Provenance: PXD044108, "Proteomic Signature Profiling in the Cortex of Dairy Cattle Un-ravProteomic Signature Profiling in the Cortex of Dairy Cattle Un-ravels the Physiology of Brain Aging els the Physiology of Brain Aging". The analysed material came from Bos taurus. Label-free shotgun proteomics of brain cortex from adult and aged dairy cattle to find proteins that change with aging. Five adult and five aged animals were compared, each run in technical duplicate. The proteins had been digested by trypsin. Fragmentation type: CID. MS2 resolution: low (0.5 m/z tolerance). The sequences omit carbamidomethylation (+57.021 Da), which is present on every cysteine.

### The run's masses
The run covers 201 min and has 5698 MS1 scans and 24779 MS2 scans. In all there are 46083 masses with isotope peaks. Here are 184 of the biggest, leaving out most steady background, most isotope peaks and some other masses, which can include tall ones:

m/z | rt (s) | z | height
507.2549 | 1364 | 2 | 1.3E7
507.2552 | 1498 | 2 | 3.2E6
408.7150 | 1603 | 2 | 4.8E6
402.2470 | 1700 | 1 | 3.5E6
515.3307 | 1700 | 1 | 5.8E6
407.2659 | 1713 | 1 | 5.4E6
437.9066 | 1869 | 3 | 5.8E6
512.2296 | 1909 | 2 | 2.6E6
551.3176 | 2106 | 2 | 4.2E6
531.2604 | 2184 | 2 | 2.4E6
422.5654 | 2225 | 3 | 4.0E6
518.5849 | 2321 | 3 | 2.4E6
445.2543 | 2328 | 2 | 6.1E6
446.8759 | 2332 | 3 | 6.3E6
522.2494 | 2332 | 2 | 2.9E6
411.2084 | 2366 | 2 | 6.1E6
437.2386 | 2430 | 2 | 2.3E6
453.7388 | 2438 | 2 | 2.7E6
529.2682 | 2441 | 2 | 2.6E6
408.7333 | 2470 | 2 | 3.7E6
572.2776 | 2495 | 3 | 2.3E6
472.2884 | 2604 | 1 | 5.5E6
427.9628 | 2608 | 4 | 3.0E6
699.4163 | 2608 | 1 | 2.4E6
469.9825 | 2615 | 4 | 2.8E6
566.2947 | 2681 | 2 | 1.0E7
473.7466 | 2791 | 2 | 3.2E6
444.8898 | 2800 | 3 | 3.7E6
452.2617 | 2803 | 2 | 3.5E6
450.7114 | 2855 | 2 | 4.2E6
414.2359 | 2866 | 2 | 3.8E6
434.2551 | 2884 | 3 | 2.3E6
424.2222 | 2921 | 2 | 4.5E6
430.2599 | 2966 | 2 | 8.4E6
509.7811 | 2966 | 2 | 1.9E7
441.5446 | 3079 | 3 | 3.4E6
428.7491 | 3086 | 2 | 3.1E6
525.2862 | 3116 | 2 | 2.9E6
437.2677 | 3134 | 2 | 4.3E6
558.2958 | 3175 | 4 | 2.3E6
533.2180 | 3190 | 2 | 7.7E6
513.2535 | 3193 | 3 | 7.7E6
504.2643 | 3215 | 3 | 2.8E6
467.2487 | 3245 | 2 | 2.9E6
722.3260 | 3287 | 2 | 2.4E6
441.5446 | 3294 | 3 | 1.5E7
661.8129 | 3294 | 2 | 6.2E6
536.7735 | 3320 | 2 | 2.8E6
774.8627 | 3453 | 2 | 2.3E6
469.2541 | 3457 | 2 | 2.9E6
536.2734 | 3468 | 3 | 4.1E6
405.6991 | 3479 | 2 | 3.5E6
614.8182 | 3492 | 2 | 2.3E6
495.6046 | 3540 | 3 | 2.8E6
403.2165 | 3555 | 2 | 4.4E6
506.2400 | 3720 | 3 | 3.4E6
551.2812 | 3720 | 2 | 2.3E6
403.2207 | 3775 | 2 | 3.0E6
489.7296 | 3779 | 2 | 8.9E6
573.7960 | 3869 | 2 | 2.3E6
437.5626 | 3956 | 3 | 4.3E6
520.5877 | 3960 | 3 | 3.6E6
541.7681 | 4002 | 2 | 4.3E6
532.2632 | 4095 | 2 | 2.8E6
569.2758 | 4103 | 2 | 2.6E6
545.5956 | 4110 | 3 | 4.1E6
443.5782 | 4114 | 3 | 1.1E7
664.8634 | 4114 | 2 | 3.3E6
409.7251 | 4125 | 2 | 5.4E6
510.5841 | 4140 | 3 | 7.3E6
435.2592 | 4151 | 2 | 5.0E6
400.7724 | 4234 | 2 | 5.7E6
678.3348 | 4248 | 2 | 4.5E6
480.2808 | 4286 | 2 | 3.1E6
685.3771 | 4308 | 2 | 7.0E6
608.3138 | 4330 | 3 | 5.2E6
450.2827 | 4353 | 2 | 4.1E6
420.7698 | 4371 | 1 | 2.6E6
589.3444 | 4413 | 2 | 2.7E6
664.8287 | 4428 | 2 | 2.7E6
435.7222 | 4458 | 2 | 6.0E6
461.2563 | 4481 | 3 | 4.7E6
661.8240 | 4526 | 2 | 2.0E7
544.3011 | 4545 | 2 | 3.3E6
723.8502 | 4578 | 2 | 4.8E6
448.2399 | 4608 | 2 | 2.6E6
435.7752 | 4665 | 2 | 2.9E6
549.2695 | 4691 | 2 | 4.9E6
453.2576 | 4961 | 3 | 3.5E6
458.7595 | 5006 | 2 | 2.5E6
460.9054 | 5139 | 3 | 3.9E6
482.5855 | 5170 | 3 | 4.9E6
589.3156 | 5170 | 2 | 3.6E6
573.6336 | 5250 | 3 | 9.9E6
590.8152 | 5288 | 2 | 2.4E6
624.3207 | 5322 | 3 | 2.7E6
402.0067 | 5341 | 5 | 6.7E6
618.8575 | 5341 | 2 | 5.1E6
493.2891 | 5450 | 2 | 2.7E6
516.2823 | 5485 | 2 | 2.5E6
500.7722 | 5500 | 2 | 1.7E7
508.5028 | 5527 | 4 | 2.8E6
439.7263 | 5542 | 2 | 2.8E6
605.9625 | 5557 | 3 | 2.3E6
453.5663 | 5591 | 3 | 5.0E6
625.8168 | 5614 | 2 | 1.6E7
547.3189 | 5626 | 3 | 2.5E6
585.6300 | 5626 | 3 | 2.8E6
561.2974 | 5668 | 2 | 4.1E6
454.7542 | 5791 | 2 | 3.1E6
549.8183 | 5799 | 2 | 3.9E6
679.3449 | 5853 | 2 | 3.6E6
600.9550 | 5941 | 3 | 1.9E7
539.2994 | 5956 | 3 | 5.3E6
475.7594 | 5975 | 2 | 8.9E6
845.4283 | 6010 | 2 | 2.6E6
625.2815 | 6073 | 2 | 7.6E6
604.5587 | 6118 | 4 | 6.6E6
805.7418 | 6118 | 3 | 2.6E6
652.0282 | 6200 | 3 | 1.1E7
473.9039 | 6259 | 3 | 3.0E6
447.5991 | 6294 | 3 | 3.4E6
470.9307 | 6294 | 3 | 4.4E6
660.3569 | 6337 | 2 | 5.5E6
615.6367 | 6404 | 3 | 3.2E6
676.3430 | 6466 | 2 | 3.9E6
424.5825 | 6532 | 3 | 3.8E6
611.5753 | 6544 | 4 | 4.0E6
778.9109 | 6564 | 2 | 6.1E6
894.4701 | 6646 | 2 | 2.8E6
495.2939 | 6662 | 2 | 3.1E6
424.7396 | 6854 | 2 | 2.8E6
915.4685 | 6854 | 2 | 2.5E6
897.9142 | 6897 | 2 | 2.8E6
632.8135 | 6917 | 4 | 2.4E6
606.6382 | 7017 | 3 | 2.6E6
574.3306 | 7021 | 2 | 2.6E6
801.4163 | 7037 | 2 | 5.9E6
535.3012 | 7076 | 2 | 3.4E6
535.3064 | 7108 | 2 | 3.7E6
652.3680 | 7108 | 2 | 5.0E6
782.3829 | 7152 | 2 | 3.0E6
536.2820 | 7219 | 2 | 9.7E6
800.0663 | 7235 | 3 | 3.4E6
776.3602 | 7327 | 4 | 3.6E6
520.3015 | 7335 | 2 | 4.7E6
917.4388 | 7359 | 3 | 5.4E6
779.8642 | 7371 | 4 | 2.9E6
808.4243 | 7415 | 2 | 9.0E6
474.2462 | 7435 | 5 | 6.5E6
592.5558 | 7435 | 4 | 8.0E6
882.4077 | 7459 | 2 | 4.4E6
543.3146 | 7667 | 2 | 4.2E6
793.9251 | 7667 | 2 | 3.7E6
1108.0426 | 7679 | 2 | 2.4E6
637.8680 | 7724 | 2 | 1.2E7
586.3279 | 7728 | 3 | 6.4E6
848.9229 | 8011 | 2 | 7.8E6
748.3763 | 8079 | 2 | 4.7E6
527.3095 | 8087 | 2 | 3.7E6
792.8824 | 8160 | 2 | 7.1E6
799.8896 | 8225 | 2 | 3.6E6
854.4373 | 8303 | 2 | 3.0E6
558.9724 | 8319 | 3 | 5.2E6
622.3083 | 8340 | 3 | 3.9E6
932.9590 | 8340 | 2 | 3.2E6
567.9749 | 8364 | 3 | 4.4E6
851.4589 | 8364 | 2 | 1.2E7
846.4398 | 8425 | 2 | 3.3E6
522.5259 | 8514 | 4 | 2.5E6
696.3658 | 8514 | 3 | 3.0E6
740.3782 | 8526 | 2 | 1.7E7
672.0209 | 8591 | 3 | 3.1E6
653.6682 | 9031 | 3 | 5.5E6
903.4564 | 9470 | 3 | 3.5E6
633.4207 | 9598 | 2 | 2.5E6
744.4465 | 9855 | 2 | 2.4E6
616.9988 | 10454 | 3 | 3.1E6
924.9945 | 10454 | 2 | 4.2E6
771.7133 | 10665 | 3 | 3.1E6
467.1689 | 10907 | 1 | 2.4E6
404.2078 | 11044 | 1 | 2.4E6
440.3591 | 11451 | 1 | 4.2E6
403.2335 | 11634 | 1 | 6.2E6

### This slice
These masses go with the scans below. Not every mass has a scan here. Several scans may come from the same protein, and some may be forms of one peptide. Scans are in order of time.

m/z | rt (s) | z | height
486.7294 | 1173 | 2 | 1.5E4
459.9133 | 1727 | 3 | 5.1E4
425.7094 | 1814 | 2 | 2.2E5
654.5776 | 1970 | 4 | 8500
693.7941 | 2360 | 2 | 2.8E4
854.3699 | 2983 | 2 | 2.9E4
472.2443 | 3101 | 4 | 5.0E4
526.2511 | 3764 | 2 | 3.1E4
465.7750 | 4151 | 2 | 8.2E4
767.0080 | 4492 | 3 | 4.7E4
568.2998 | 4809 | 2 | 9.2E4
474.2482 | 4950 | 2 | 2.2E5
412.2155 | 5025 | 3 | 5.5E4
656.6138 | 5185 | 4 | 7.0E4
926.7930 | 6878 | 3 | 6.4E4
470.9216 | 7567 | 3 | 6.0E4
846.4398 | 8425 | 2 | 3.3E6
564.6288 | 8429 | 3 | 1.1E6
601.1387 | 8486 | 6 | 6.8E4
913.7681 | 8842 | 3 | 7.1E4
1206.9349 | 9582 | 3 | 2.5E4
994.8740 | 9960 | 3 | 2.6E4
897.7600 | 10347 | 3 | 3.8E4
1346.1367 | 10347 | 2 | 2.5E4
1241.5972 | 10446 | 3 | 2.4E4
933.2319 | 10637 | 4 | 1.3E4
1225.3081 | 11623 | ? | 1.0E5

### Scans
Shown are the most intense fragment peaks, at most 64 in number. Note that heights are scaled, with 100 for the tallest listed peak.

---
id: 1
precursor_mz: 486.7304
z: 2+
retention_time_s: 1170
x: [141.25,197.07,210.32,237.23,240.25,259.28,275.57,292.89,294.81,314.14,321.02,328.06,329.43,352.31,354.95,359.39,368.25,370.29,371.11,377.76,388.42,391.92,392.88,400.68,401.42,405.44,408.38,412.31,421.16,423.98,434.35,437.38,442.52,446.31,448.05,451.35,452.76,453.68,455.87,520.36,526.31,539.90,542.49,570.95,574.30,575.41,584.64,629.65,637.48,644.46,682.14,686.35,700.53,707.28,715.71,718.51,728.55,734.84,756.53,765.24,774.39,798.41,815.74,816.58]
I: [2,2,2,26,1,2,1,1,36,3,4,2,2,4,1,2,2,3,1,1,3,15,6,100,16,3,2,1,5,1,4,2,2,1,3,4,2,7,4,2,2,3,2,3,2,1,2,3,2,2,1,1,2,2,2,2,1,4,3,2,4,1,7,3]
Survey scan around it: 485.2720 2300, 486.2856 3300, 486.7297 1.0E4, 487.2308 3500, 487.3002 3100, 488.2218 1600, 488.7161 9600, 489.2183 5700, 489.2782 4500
Peaks accounted for: 400.68 y3+, 401.42 b4+, 629.65 y6+
Peptide: QSQGDGQPR
Reliability: less likely, 30%

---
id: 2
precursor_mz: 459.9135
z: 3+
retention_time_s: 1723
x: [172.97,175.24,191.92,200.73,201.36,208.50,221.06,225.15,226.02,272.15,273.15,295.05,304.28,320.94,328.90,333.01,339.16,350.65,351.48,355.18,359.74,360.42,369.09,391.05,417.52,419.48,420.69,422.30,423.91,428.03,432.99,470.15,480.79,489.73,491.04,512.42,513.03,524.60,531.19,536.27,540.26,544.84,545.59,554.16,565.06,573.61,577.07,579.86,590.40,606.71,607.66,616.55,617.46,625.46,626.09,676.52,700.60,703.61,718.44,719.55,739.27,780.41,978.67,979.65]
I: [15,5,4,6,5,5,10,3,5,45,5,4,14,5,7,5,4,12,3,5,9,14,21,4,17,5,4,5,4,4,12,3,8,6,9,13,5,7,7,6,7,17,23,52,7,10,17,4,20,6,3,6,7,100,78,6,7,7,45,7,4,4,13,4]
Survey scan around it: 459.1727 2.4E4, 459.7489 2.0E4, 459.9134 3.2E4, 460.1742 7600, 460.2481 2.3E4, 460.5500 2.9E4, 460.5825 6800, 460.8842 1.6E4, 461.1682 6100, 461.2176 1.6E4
Peaks accounted for: 175.24 y1+, 226.02 b2+, 272.15 y2+, 355.18 b3+, 417.52 y11+++, 512.42 y9++, 544.84 b10-H2O++, 554.16 b10++, 577.07 y10++, 625.46 y11++, 780.41 y7+
Peptide: KPESRPGPQEPR
Reliability: almost certain, 99%

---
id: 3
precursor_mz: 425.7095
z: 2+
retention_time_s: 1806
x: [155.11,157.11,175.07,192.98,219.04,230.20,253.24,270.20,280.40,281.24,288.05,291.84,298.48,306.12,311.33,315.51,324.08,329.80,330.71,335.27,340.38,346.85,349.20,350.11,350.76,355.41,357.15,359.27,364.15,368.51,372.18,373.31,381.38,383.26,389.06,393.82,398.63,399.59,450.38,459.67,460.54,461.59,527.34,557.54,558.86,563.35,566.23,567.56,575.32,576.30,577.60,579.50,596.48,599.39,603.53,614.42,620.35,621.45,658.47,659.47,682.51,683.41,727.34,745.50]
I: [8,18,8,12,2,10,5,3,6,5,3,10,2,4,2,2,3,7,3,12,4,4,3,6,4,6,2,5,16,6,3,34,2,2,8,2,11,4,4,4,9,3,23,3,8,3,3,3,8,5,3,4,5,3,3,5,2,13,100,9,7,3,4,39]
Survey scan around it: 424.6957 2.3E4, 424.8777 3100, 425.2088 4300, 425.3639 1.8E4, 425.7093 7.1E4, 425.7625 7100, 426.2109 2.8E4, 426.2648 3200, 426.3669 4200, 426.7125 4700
Peaks accounted for: 192.98 y2+, 253.24 b2-NH3+, 270.20 b2+, 373.31 b6++, 381.38 b3-NH3+, 398.63 b3+, 399.59 b3+ isotope, 527.34 b4+, 563.35 y5-H2O+, 658.47 b5+, 659.47 b5+ isotope, 745.50 b6+
Peptide: LRQEMSS
Reliability: highly likely, 95%

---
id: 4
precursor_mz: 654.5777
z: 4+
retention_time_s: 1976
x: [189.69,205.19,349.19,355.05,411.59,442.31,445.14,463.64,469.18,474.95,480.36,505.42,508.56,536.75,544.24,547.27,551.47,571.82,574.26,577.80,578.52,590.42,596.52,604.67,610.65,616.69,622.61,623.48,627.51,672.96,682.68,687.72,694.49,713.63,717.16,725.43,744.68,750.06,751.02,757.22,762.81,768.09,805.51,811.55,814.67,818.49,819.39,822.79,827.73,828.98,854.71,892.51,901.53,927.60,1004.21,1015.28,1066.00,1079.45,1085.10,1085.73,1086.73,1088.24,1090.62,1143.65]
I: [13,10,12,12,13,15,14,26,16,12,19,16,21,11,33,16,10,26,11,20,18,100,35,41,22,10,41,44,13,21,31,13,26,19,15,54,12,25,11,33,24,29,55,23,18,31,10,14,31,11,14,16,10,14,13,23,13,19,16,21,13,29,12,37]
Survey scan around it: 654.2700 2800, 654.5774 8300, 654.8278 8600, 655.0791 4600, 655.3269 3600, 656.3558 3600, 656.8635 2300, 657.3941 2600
Peaks accounted for: no ion series assigned
Peptide: no reliable match

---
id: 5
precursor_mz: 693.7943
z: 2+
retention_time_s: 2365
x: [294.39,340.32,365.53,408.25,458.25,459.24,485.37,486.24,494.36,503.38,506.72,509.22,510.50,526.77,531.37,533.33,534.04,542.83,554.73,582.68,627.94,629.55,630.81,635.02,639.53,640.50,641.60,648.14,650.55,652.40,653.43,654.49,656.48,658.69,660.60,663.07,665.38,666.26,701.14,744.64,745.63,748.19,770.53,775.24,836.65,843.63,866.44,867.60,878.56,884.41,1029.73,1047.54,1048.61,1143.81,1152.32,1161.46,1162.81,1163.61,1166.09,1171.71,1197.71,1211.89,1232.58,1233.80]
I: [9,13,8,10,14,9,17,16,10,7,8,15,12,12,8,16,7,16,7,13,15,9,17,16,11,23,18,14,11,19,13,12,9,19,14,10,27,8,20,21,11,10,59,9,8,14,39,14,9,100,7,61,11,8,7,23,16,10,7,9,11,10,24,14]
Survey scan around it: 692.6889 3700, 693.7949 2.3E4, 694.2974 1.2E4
Peaks accounted for: 340.32 b4+, 408.25 y3+, 485.37 b5-H2O+, 503.38 b5+, 509.22 y4+, 665.38 y11++, 770.53 y6+, 866.44 y7-H2O+, 867.60 y7-H2O+ isotope, 878.56 b8+, 884.41 y7+, 1047.54 y8+, 1048.61 y8+ isotope, 1161.46 y9+, 1232.58 y10+
Peptide: GPANYNTCTTCK
Reliability: almost certain, 99%

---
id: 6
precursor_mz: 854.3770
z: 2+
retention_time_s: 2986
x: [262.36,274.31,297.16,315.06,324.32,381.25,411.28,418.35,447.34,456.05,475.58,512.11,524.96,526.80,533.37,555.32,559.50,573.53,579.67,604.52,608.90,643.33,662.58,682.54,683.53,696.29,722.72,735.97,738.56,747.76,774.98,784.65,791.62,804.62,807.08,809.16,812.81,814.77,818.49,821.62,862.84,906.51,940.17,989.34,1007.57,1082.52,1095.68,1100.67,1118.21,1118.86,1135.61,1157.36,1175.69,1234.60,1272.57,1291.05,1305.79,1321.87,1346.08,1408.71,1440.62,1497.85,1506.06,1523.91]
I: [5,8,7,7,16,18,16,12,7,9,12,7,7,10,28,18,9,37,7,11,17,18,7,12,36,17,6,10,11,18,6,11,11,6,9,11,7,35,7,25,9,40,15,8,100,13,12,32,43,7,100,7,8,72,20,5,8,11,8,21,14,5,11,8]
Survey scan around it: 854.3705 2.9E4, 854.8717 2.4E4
Peaks accounted for: 418.35 y4+, 533.37 y5+, 555.32 b6-H2O+, 559.50 y10-H2O++, 573.53 b6+, 608.90 y11-H2O++, 662.58 y6+, 683.53 b7-H2O+, 791.62 y7+, 906.51 y8+, 1007.57 y9+, 1135.61 y10+, 1175.69 b11+, 1234.60 y11+, 1272.57 b12-H2O+, 1321.87 y12+, 1408.71 y13+, 1523.91 y14+
Peptide: IADSSVQTDEEDGEGR
Reliability: highly likely, 90%

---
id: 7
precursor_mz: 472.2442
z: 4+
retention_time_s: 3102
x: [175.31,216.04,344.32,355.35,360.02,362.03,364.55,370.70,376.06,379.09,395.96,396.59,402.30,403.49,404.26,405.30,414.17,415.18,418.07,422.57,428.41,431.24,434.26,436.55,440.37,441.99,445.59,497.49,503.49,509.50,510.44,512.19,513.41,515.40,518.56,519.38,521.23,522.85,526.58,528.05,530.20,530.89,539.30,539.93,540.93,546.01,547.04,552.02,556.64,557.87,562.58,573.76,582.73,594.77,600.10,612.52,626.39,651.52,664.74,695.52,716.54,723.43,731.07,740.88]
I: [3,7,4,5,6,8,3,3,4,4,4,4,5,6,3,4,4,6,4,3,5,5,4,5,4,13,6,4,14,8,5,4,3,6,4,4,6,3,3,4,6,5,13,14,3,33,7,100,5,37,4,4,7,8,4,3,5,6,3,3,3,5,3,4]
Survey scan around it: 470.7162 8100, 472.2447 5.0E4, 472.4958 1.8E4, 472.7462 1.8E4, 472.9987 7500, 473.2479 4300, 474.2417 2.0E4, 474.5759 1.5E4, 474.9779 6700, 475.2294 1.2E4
Peaks accounted for: 216.04 b2+, 362.03 b6++ or y7++, 402.30 y4+, 539.30 y5+ or y11++, 557.87 y16+++, 626.39 y6+, 723.43 y7+
Peptide: SQQQLHSPGLSPSHSPAK
Reliability: almost certain, 99%

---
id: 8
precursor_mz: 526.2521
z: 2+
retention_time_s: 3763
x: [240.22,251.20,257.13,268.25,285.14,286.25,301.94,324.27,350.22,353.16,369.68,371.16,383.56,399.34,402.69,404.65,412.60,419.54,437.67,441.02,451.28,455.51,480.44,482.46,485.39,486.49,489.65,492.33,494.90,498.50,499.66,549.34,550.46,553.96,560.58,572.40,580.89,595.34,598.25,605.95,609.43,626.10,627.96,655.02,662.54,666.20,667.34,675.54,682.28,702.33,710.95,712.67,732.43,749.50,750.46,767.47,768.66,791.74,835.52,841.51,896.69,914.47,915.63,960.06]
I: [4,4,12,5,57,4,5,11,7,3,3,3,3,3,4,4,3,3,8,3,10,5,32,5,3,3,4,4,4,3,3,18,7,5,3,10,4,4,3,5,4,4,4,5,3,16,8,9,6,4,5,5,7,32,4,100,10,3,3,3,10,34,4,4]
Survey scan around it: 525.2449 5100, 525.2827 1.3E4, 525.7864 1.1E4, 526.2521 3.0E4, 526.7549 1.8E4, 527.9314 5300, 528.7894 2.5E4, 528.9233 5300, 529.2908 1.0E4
Peaks accounted for: 257.13 a2+, 285.14 b2+, 480.44 y4+, 572.40 b5+, 595.34 y5+, 666.20 y6+, 667.34 y6+ isotope, 767.47 y7+, 768.66 y7+ isotope, 914.47 y8+, 915.63 y8+ isotope
Peptide: HFTADSAFR
Reliability: almost certain, 99%

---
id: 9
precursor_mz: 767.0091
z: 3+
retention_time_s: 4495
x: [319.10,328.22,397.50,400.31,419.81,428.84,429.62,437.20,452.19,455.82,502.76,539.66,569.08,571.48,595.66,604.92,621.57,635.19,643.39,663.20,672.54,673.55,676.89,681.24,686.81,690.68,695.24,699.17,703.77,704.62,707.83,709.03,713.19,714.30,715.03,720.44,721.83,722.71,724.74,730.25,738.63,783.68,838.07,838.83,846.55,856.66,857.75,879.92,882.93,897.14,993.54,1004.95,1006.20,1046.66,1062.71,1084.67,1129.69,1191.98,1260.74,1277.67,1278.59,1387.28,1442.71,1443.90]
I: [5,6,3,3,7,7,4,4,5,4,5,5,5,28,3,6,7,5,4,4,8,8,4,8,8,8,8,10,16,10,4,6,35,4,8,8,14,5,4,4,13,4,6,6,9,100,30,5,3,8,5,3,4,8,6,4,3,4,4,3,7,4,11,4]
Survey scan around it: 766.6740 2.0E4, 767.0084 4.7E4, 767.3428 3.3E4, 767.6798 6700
Peaks accounted for: 571.48 y5+, 604.92 b11++, 672.54 y6+, 713.19 b13-H2O++, 721.83 b13++, 846.55 y16-H2O++, 856.66 y8+, 857.75 y8+ isotope, 1062.71 b20++, 1442.71 b13+, 1443.90 b13+ isotope
Peptide: EKDSESSNDDTSFPSTPEAVR selected as M+1
Reliability: highly likely, 90%

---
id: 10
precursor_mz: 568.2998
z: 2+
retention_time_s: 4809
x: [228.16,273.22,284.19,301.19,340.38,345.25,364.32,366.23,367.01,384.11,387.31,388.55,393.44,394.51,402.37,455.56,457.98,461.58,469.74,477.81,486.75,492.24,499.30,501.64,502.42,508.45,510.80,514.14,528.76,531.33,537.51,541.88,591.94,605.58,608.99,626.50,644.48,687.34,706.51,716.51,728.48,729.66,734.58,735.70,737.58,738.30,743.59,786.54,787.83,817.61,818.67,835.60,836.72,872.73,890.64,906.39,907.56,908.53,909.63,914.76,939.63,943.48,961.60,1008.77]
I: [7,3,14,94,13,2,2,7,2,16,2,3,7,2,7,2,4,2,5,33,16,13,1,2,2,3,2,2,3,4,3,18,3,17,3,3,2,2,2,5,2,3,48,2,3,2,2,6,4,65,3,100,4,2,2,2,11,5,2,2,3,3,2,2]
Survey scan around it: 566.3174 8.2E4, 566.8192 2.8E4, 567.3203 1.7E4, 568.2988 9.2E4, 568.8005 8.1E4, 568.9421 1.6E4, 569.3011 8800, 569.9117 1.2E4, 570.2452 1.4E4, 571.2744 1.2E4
Peaks accounted for: 273.22 a2+, 284.19 b2-NH3+, 301.19 b2+, 384.11 b3-H2O+, 393.44 y3+, 394.51 y3+ isotope, 402.37 b3+, 486.75 y8++, 492.24 y4+, 531.33 b4+, 605.58 y5+, 626.50 b5-H2O+, 644.48 b5+, 716.51 y6-H2O+, 734.58 y6+, 735.70 y6+ isotope, 743.59 b6+, 835.60 y7+, 836.72 y7+ isotope, 943.48 b8-H2O+
Peptide: YHTEIVFAR
Reliability: almost certain, 99%

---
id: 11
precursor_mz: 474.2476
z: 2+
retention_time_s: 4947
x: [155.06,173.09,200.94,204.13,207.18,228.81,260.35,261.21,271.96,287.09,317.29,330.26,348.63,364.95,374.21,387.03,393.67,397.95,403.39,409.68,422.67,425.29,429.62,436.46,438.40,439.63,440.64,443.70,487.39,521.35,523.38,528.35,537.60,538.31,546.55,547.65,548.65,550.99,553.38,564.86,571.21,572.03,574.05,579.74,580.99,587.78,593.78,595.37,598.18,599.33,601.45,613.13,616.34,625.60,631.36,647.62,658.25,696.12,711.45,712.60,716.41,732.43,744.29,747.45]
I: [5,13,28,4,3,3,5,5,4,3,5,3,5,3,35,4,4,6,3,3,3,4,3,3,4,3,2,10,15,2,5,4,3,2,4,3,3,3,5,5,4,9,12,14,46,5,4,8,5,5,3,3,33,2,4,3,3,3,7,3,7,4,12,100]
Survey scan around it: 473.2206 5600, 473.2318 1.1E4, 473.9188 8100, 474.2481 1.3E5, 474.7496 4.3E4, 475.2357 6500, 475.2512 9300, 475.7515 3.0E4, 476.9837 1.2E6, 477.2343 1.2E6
Peaks accounted for: 173.09 a2+, 200.94 b2+, 204.13 y2+, 317.29 y3+, 374.21 y4+, 487.39 y5+, 574.05 b5+, 616.34 y6+, 631.36 b6+, 744.29 b7+, 747.45 y7+
Peptide: AEMELGLGK
Reliability: almost certain, 99%

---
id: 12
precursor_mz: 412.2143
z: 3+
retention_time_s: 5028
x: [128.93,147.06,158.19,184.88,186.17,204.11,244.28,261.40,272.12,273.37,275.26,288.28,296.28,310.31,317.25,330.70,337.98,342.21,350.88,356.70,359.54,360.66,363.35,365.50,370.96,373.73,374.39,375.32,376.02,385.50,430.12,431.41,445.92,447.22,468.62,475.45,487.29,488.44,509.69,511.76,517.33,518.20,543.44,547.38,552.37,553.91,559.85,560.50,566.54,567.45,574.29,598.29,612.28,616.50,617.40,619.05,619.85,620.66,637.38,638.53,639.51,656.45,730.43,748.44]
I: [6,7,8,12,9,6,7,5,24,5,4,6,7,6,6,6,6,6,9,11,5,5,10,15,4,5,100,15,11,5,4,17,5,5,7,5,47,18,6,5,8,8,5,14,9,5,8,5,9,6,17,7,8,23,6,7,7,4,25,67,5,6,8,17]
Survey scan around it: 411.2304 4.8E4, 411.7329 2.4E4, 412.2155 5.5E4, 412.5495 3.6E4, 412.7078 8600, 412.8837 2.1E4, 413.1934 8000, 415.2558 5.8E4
Relative to scan 11, this peptide measures about 287.14 Da heavier. Recurring here: scan 11's y3+, y4+, y5+ and y6+.
Peaks accounted for: 186.17 y2-H2O+, 244.28 y5++, 288.28 b2+, 310.31 b5++, 317.25 y3+, 374.39 y4+, 375.32 y4+ isotope, 431.41 b7++, 487.29 y5+, 488.44 y5+ isotope, 552.37 y10++, 616.50 y6+, 617.40 y6+ isotope, 748.44 b6+
Peptide: MRAEMELGLGK
Reliability: almost certain, 99%

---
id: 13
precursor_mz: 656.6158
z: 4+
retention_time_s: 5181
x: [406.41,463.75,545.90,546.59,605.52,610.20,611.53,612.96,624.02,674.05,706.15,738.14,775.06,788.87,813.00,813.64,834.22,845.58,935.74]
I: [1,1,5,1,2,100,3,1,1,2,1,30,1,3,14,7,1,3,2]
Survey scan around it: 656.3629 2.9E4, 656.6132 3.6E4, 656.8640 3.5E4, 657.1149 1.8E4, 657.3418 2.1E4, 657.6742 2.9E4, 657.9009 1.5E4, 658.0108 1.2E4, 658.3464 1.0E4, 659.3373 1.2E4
Peaks accounted for: 545.90 y11++, 610.20 y12++, 738.14 y22+++, 788.87 y16++, 813.00 y24+++
Peptide: VSPQPSLPIKPSTAEPRPPAGEAPAK selected as M+1
Reliability: about even, 60%

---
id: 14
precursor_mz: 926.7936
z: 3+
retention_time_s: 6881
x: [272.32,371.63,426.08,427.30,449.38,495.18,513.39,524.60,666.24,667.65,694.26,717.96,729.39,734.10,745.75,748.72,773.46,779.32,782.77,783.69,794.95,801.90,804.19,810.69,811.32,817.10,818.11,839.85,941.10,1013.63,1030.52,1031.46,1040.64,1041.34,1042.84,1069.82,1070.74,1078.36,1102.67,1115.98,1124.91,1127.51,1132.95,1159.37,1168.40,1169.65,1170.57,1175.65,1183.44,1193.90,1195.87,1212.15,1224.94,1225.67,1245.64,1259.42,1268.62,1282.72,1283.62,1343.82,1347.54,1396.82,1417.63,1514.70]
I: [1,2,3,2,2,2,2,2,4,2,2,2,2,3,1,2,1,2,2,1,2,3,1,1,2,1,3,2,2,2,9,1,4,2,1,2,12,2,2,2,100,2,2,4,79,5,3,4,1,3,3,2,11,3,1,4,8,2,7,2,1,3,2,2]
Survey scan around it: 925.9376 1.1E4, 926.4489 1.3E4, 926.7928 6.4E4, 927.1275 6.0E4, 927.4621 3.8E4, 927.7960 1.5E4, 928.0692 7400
Peaks accounted for: 426.08 b5-H2O+, 1030.52 y9+, 1031.46 y9+ isotope, 1040.64 y18++, 1124.91 y20++, 1168.40 y21++, 1175.65 y10-H2O+, 1224.94 y22++, 1268.62 y23++
Peptide: SGVSLSPAPIYSSDSHYTSLEQTVPR
Reliability: almost certain, 99%

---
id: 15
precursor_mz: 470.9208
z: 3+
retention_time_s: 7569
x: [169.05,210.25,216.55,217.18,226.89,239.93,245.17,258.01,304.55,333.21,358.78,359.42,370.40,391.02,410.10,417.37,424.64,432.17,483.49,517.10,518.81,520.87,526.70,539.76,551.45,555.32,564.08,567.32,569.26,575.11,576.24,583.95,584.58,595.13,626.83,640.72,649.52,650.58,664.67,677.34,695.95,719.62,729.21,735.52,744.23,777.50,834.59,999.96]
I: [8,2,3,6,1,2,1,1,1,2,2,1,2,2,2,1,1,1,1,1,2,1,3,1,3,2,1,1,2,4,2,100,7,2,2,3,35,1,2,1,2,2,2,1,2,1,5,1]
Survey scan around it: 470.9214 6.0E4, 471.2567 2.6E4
Peaks accounted for: 217.18 a2+, 370.40 y3-H2O+, 526.70 y9++, 575.11 y10-H2O++, 583.95 y10++, 649.52 y11++, 664.67 y5+, 834.59 y7+
Peptide: LMNSMVAEFLKK
Reliability: almost certain, 99%

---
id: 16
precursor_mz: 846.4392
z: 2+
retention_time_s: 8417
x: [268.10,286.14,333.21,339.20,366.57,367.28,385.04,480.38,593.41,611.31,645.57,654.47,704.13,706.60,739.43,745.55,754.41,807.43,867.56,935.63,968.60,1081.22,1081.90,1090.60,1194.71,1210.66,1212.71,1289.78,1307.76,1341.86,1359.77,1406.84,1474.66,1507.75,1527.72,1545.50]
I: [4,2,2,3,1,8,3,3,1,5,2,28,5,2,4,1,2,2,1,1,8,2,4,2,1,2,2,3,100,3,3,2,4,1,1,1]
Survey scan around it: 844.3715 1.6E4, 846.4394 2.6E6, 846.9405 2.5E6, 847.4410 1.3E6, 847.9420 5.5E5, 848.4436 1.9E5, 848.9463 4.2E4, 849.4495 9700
Peaks accounted for: 268.10 b3-H2O+, 333.21 y3+, 367.28 b4-H2O+, 480.38 y4+, 645.57 y11-H2O++, 654.47 y11++, 704.13 y12++, 739.43 y6+, 935.63 b9-H2O+, 968.60 y8+, 1194.71 b11-H2O+, 1210.66 y10+, 1212.71 b11+, 1289.78 y11-H2O+, 1307.76 y11+, 1341.86 b12-H2O+, 1359.77 b12+, 1474.66 b13+
Peptide: ALTVPELTQQMFDAK
Reliability: almost certain, 99%

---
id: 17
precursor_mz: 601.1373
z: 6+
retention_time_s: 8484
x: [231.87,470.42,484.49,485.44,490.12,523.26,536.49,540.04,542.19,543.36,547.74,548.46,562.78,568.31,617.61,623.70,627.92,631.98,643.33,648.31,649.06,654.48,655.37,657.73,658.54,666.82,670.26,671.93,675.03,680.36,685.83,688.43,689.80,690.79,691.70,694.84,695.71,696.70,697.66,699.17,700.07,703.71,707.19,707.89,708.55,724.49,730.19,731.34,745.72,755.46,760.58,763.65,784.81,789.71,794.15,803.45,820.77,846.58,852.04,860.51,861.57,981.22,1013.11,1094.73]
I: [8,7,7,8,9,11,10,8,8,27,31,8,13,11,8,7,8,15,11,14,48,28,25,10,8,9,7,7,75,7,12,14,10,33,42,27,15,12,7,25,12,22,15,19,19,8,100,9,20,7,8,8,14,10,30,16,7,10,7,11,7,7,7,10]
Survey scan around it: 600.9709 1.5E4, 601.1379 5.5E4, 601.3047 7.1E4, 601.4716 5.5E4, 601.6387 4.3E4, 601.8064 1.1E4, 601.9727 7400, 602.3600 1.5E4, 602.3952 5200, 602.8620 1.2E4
Peaks accounted for: 470.42 b9++, 547.74 b15+++, 568.31 y9++, 654.48 y16+++, 707.89 b13++, 730.19 y18+++, 745.72 y12++, 763.65 y19+++, 820.77 b15++, 860.51 y14++, 981.22 y16++
Peptide: ACVVHGSDLKDMTPEQLDDILKYHTEIVFAR selected as M+1
Reliability: about even, 50%
Alternatives: ACVVHGSDLKDMTPEQ(deam)LDDILKYHTEIVFAR [less likely, 10%]
Deamidation and a 13C precursor both add about 1 Da.

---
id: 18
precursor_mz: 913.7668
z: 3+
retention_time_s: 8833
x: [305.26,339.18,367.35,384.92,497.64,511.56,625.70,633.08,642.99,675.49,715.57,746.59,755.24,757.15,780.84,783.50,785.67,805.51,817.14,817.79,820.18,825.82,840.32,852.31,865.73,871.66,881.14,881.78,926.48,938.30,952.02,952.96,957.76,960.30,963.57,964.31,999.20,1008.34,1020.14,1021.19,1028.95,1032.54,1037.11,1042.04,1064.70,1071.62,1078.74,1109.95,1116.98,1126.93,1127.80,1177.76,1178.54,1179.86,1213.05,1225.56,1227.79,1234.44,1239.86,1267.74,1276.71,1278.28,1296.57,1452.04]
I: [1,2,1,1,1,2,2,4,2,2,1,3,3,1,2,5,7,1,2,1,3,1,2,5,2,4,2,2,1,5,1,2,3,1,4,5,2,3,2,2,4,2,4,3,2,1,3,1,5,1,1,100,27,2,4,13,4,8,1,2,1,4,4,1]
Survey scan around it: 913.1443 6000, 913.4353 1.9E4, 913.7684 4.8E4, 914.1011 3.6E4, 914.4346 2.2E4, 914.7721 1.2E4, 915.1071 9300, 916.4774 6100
Peaks accounted for: 820.18 y7+, 957.76 y16++, 1008.34 y17++, 1225.56 b22-H2O++, 1227.79 y21++, 1234.44 b22++, 1278.28 y22++
Peptide: ALTVPELTQQMFDAKN(deam)MMAACDPR
Reliability: about even, 45%
Alternatives: ALTVPELTQ(deam)QMFDAKNMMAACDPR [less likely, 15%]; ALTVPELTQQ(deam)MFDAKNMMAACDPR [less likely, 15%]; ALTVPELTQQMFDAKNMMAACDPR selected as M+1 [less likely, 5%]

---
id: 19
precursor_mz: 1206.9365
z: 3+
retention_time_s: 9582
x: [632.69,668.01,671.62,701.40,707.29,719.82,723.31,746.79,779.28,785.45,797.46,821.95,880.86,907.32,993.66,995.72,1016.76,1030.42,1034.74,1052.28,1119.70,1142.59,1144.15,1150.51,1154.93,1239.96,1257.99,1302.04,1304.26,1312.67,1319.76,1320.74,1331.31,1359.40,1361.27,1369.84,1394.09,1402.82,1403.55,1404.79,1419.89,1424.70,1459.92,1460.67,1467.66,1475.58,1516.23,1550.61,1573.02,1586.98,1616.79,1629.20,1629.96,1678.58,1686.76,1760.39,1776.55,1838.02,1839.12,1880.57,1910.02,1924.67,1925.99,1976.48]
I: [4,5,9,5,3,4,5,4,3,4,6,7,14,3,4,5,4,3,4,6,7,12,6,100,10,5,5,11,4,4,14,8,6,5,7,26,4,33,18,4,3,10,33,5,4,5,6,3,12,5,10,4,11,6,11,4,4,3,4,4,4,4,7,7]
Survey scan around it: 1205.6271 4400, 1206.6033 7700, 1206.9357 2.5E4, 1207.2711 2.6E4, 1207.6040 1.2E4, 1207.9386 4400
Peaks accounted for: no ion series assigned
Peptide: none found

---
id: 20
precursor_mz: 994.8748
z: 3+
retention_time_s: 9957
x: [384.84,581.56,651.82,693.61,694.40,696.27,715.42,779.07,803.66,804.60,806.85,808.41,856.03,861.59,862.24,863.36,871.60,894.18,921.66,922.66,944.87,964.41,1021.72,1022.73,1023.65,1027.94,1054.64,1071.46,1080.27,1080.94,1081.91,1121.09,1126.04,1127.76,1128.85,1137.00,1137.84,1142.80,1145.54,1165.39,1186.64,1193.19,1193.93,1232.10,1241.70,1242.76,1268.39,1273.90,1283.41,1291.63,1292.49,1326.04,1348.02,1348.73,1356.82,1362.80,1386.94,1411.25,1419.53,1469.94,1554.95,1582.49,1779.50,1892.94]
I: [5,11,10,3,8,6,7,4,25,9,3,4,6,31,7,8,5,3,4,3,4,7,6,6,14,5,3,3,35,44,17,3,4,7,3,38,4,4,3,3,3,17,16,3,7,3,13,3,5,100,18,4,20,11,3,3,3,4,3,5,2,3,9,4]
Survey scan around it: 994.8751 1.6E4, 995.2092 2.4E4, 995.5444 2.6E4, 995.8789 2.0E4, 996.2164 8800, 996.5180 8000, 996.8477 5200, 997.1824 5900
Peaks accounted for: 694.40 b6-NH3+, 715.42 y12++, 803.66 y7+, 804.60 y7+ isotope, 861.59 y23+++, 894.18 y15++, 1022.73 y18++, 1080.27 y19++, 1127.76 y20-H2O++, 1137.00 y20++, 1186.64 b21-H2O++, 1193.19 y21++, 1268.39 b22-H2O++, 1291.63 y23++, 1348.02 y24++
Peptide: QCLPVLLDVGTNNEELLRDPLYIGLK
Reliability: highly likely, 90%

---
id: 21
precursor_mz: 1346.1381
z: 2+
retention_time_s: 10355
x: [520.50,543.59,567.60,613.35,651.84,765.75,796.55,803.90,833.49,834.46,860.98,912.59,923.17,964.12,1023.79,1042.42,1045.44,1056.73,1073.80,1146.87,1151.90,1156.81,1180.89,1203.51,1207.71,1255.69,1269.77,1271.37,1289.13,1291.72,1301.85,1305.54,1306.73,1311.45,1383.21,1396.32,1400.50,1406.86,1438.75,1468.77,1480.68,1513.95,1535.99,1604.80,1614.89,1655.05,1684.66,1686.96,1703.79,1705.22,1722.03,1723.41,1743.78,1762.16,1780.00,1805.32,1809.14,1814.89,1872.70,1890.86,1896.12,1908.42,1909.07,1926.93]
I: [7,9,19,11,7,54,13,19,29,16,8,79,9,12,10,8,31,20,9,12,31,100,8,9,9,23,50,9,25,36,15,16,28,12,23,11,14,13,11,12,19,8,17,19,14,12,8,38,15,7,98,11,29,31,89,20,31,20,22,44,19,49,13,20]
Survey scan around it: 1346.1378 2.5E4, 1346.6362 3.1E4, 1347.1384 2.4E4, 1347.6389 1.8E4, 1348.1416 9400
Peaks accounted for: 567.60 y5+, 765.75 y7+, 796.55 b7+, 912.59 y8+, 1023.79 y9-H2O+, 1156.81 y10+, 1180.89 b11+, 1269.77 y11+, 1291.72 b12-H2O+, 1535.99 b14+, 1705.22 y15-NH3+, 1722.03 y15+, 1780.00 b16+, 1809.14 y16+, 1896.12 y17+, 1909.07 b17-H2O+, 1926.93 b17+
Peptide: ESETFSDSSPIEIIDEFPTFVSSK
Reliability: highly likely, 90%

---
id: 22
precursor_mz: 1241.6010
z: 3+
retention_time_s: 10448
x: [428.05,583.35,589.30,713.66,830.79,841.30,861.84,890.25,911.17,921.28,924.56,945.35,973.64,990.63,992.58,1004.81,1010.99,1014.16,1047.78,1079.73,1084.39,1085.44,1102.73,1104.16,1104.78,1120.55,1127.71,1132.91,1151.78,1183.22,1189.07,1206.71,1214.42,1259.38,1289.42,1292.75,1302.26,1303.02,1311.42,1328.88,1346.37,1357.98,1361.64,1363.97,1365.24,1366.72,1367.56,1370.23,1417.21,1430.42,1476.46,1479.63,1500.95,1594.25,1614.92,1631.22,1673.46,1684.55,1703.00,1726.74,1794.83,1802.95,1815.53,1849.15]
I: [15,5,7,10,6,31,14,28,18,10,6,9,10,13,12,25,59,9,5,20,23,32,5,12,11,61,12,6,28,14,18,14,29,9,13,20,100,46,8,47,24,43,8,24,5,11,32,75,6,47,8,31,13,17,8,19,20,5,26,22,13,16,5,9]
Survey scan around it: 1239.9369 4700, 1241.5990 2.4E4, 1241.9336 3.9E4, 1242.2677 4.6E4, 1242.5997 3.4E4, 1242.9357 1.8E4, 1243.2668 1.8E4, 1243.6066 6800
Peaks accounted for: 890.25 b8+, 1010.99 y18++, 1104.16 y20++, 1120.55 b10+, 1151.78 y21-H2O++, 1189.07 y22++, 1292.75 y11+, 1302.26 y24++, 1346.37 b25++, 1357.98 y25-H2O++, 1363.97 y12+, 1366.72 y25++, 1417.21 y26++, 1703.00 b16+
Peptide: ESGMNEEITEPEGISVAVQETEAPYISIACDLIK
Reliability: highly likely, 90%

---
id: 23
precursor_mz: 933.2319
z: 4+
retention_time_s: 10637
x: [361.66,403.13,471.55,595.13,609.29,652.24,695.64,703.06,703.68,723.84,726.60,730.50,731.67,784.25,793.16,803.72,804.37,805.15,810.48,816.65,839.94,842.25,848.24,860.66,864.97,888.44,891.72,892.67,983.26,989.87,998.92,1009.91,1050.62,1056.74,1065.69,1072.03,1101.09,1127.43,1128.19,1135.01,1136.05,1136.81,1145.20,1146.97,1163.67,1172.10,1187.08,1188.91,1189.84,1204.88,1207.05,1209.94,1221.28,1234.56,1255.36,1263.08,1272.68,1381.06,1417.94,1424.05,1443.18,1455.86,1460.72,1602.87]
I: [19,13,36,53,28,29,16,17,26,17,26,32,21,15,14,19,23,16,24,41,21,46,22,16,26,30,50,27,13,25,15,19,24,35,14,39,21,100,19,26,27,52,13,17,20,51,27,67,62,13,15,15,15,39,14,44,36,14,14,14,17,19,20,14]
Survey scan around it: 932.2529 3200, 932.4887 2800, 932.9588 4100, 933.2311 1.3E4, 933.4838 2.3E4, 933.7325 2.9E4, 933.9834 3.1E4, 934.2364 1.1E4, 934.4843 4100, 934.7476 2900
Peaks accounted for: 595.13 y12++, 609.29 b6-H2O+, 730.50 y15++, 804.37 y8+, 816.65 y17++, 891.72 y9+, 892.67 y9+ isotope, 1136.05 b22++ or y23++, 1188.91 y12+, 1189.84 y12+ isotope, 1424.05 y28++, 1460.72 b14+, 1602.87 y32++
Peptide: EQPGNTVSAGQEDFPSVLLETAASLPSLSPLSAAAFK
Reliability: highly likely, 90%

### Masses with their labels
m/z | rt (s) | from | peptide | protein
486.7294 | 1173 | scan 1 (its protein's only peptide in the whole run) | QSQGDGQPR (only a guess) | SYAP1, if the peptide is right (rests on one peptide)
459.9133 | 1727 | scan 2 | KPESRPGPQEPR | GPR37L1
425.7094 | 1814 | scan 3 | LRQEMSS | HK1
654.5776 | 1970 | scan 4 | unlabelled | -
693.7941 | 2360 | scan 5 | GPANYNTCTTCK | BSN
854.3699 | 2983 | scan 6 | IADSSVQTDEEDGEGR | BSN
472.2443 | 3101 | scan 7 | SQQQLHSPGLSPSHSPAK | BSN
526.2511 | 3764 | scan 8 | HFTADSAFR | BSN
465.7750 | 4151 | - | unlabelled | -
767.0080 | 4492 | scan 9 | EKDSESSNDDTSFPSTPEAVR selected as M+1 | RTN4
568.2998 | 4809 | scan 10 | YHTEIVFAR | ATP1A1
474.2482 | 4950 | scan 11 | AEMELGLGK | HK1
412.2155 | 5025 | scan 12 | MRAEMELGLGK | HK1
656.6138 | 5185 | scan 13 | VSPQPSLPIKPSTAEPRPPAGEAPAK selected as M+1 (uncertain) | BSN, if the peptide is right
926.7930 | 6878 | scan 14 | SGVSLSPAPIYSSDSHYTSLEQTVPR | BSN
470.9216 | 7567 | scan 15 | LMNSMVAEFLKK | CAP2
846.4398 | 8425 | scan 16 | ALTVPELTQQMFDAK | TUBB4B (or a close relative)
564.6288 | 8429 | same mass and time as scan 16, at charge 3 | ALTVPELTQQMFDAK | TUBB4B (or a close relative)
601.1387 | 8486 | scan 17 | ACVVHGSDLKDMTPEQLDDILKYHTEIVFAR selected as M+1 (uncertain) | ATP1A1, if the peptide is right
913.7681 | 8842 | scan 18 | ALTVPELTQQMFDAKN(deam)MMAACDPR (only a guess) | TUBB4B (or a close relative), if the peptide is right
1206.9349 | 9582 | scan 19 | unlabelled | -
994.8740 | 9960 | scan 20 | QCLPVLLDVGTNNEELLRDPLYIGLK | ME3
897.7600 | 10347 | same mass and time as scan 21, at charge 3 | ESETFSDSSPIEIIDEFPTFVSSK | RTN4
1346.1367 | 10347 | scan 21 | ESETFSDSSPIEIIDEFPTFVSSK | RTN4
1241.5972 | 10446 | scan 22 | ESGMNEEITEPEGISVAVQETEAPYISIACDLIK | RTN4
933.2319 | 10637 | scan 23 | EQPGNTVSAGQEDFPSVLLETAASLPSLSPLSAAAFK | RTN4
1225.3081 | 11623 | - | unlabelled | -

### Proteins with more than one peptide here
- Scans 3, 11 and 12: 3 peptides of hexokinase (HK1, A0A3Q1M0F0). These scans cover residues 569-579 and 989-995 of its 995 residues.
- Scans 5, 6, 7, 8 and 14: 5 peptides of Bassoon presynaptic cytomatrix protein (BSN, E1BMN9). These scans cover residues 230-247, 464-475, 2565-2580, 2812-2820 and 3192-3217 of its 3914 residues. Scan 13 may belong here too.
- Scans 9, 21, 22 and 23: 4 peptides of Reticulon (RTN4, F1N405). These scans cover residues 218-254, 444-464, 679-712 and 865-888 of its 1230 residues.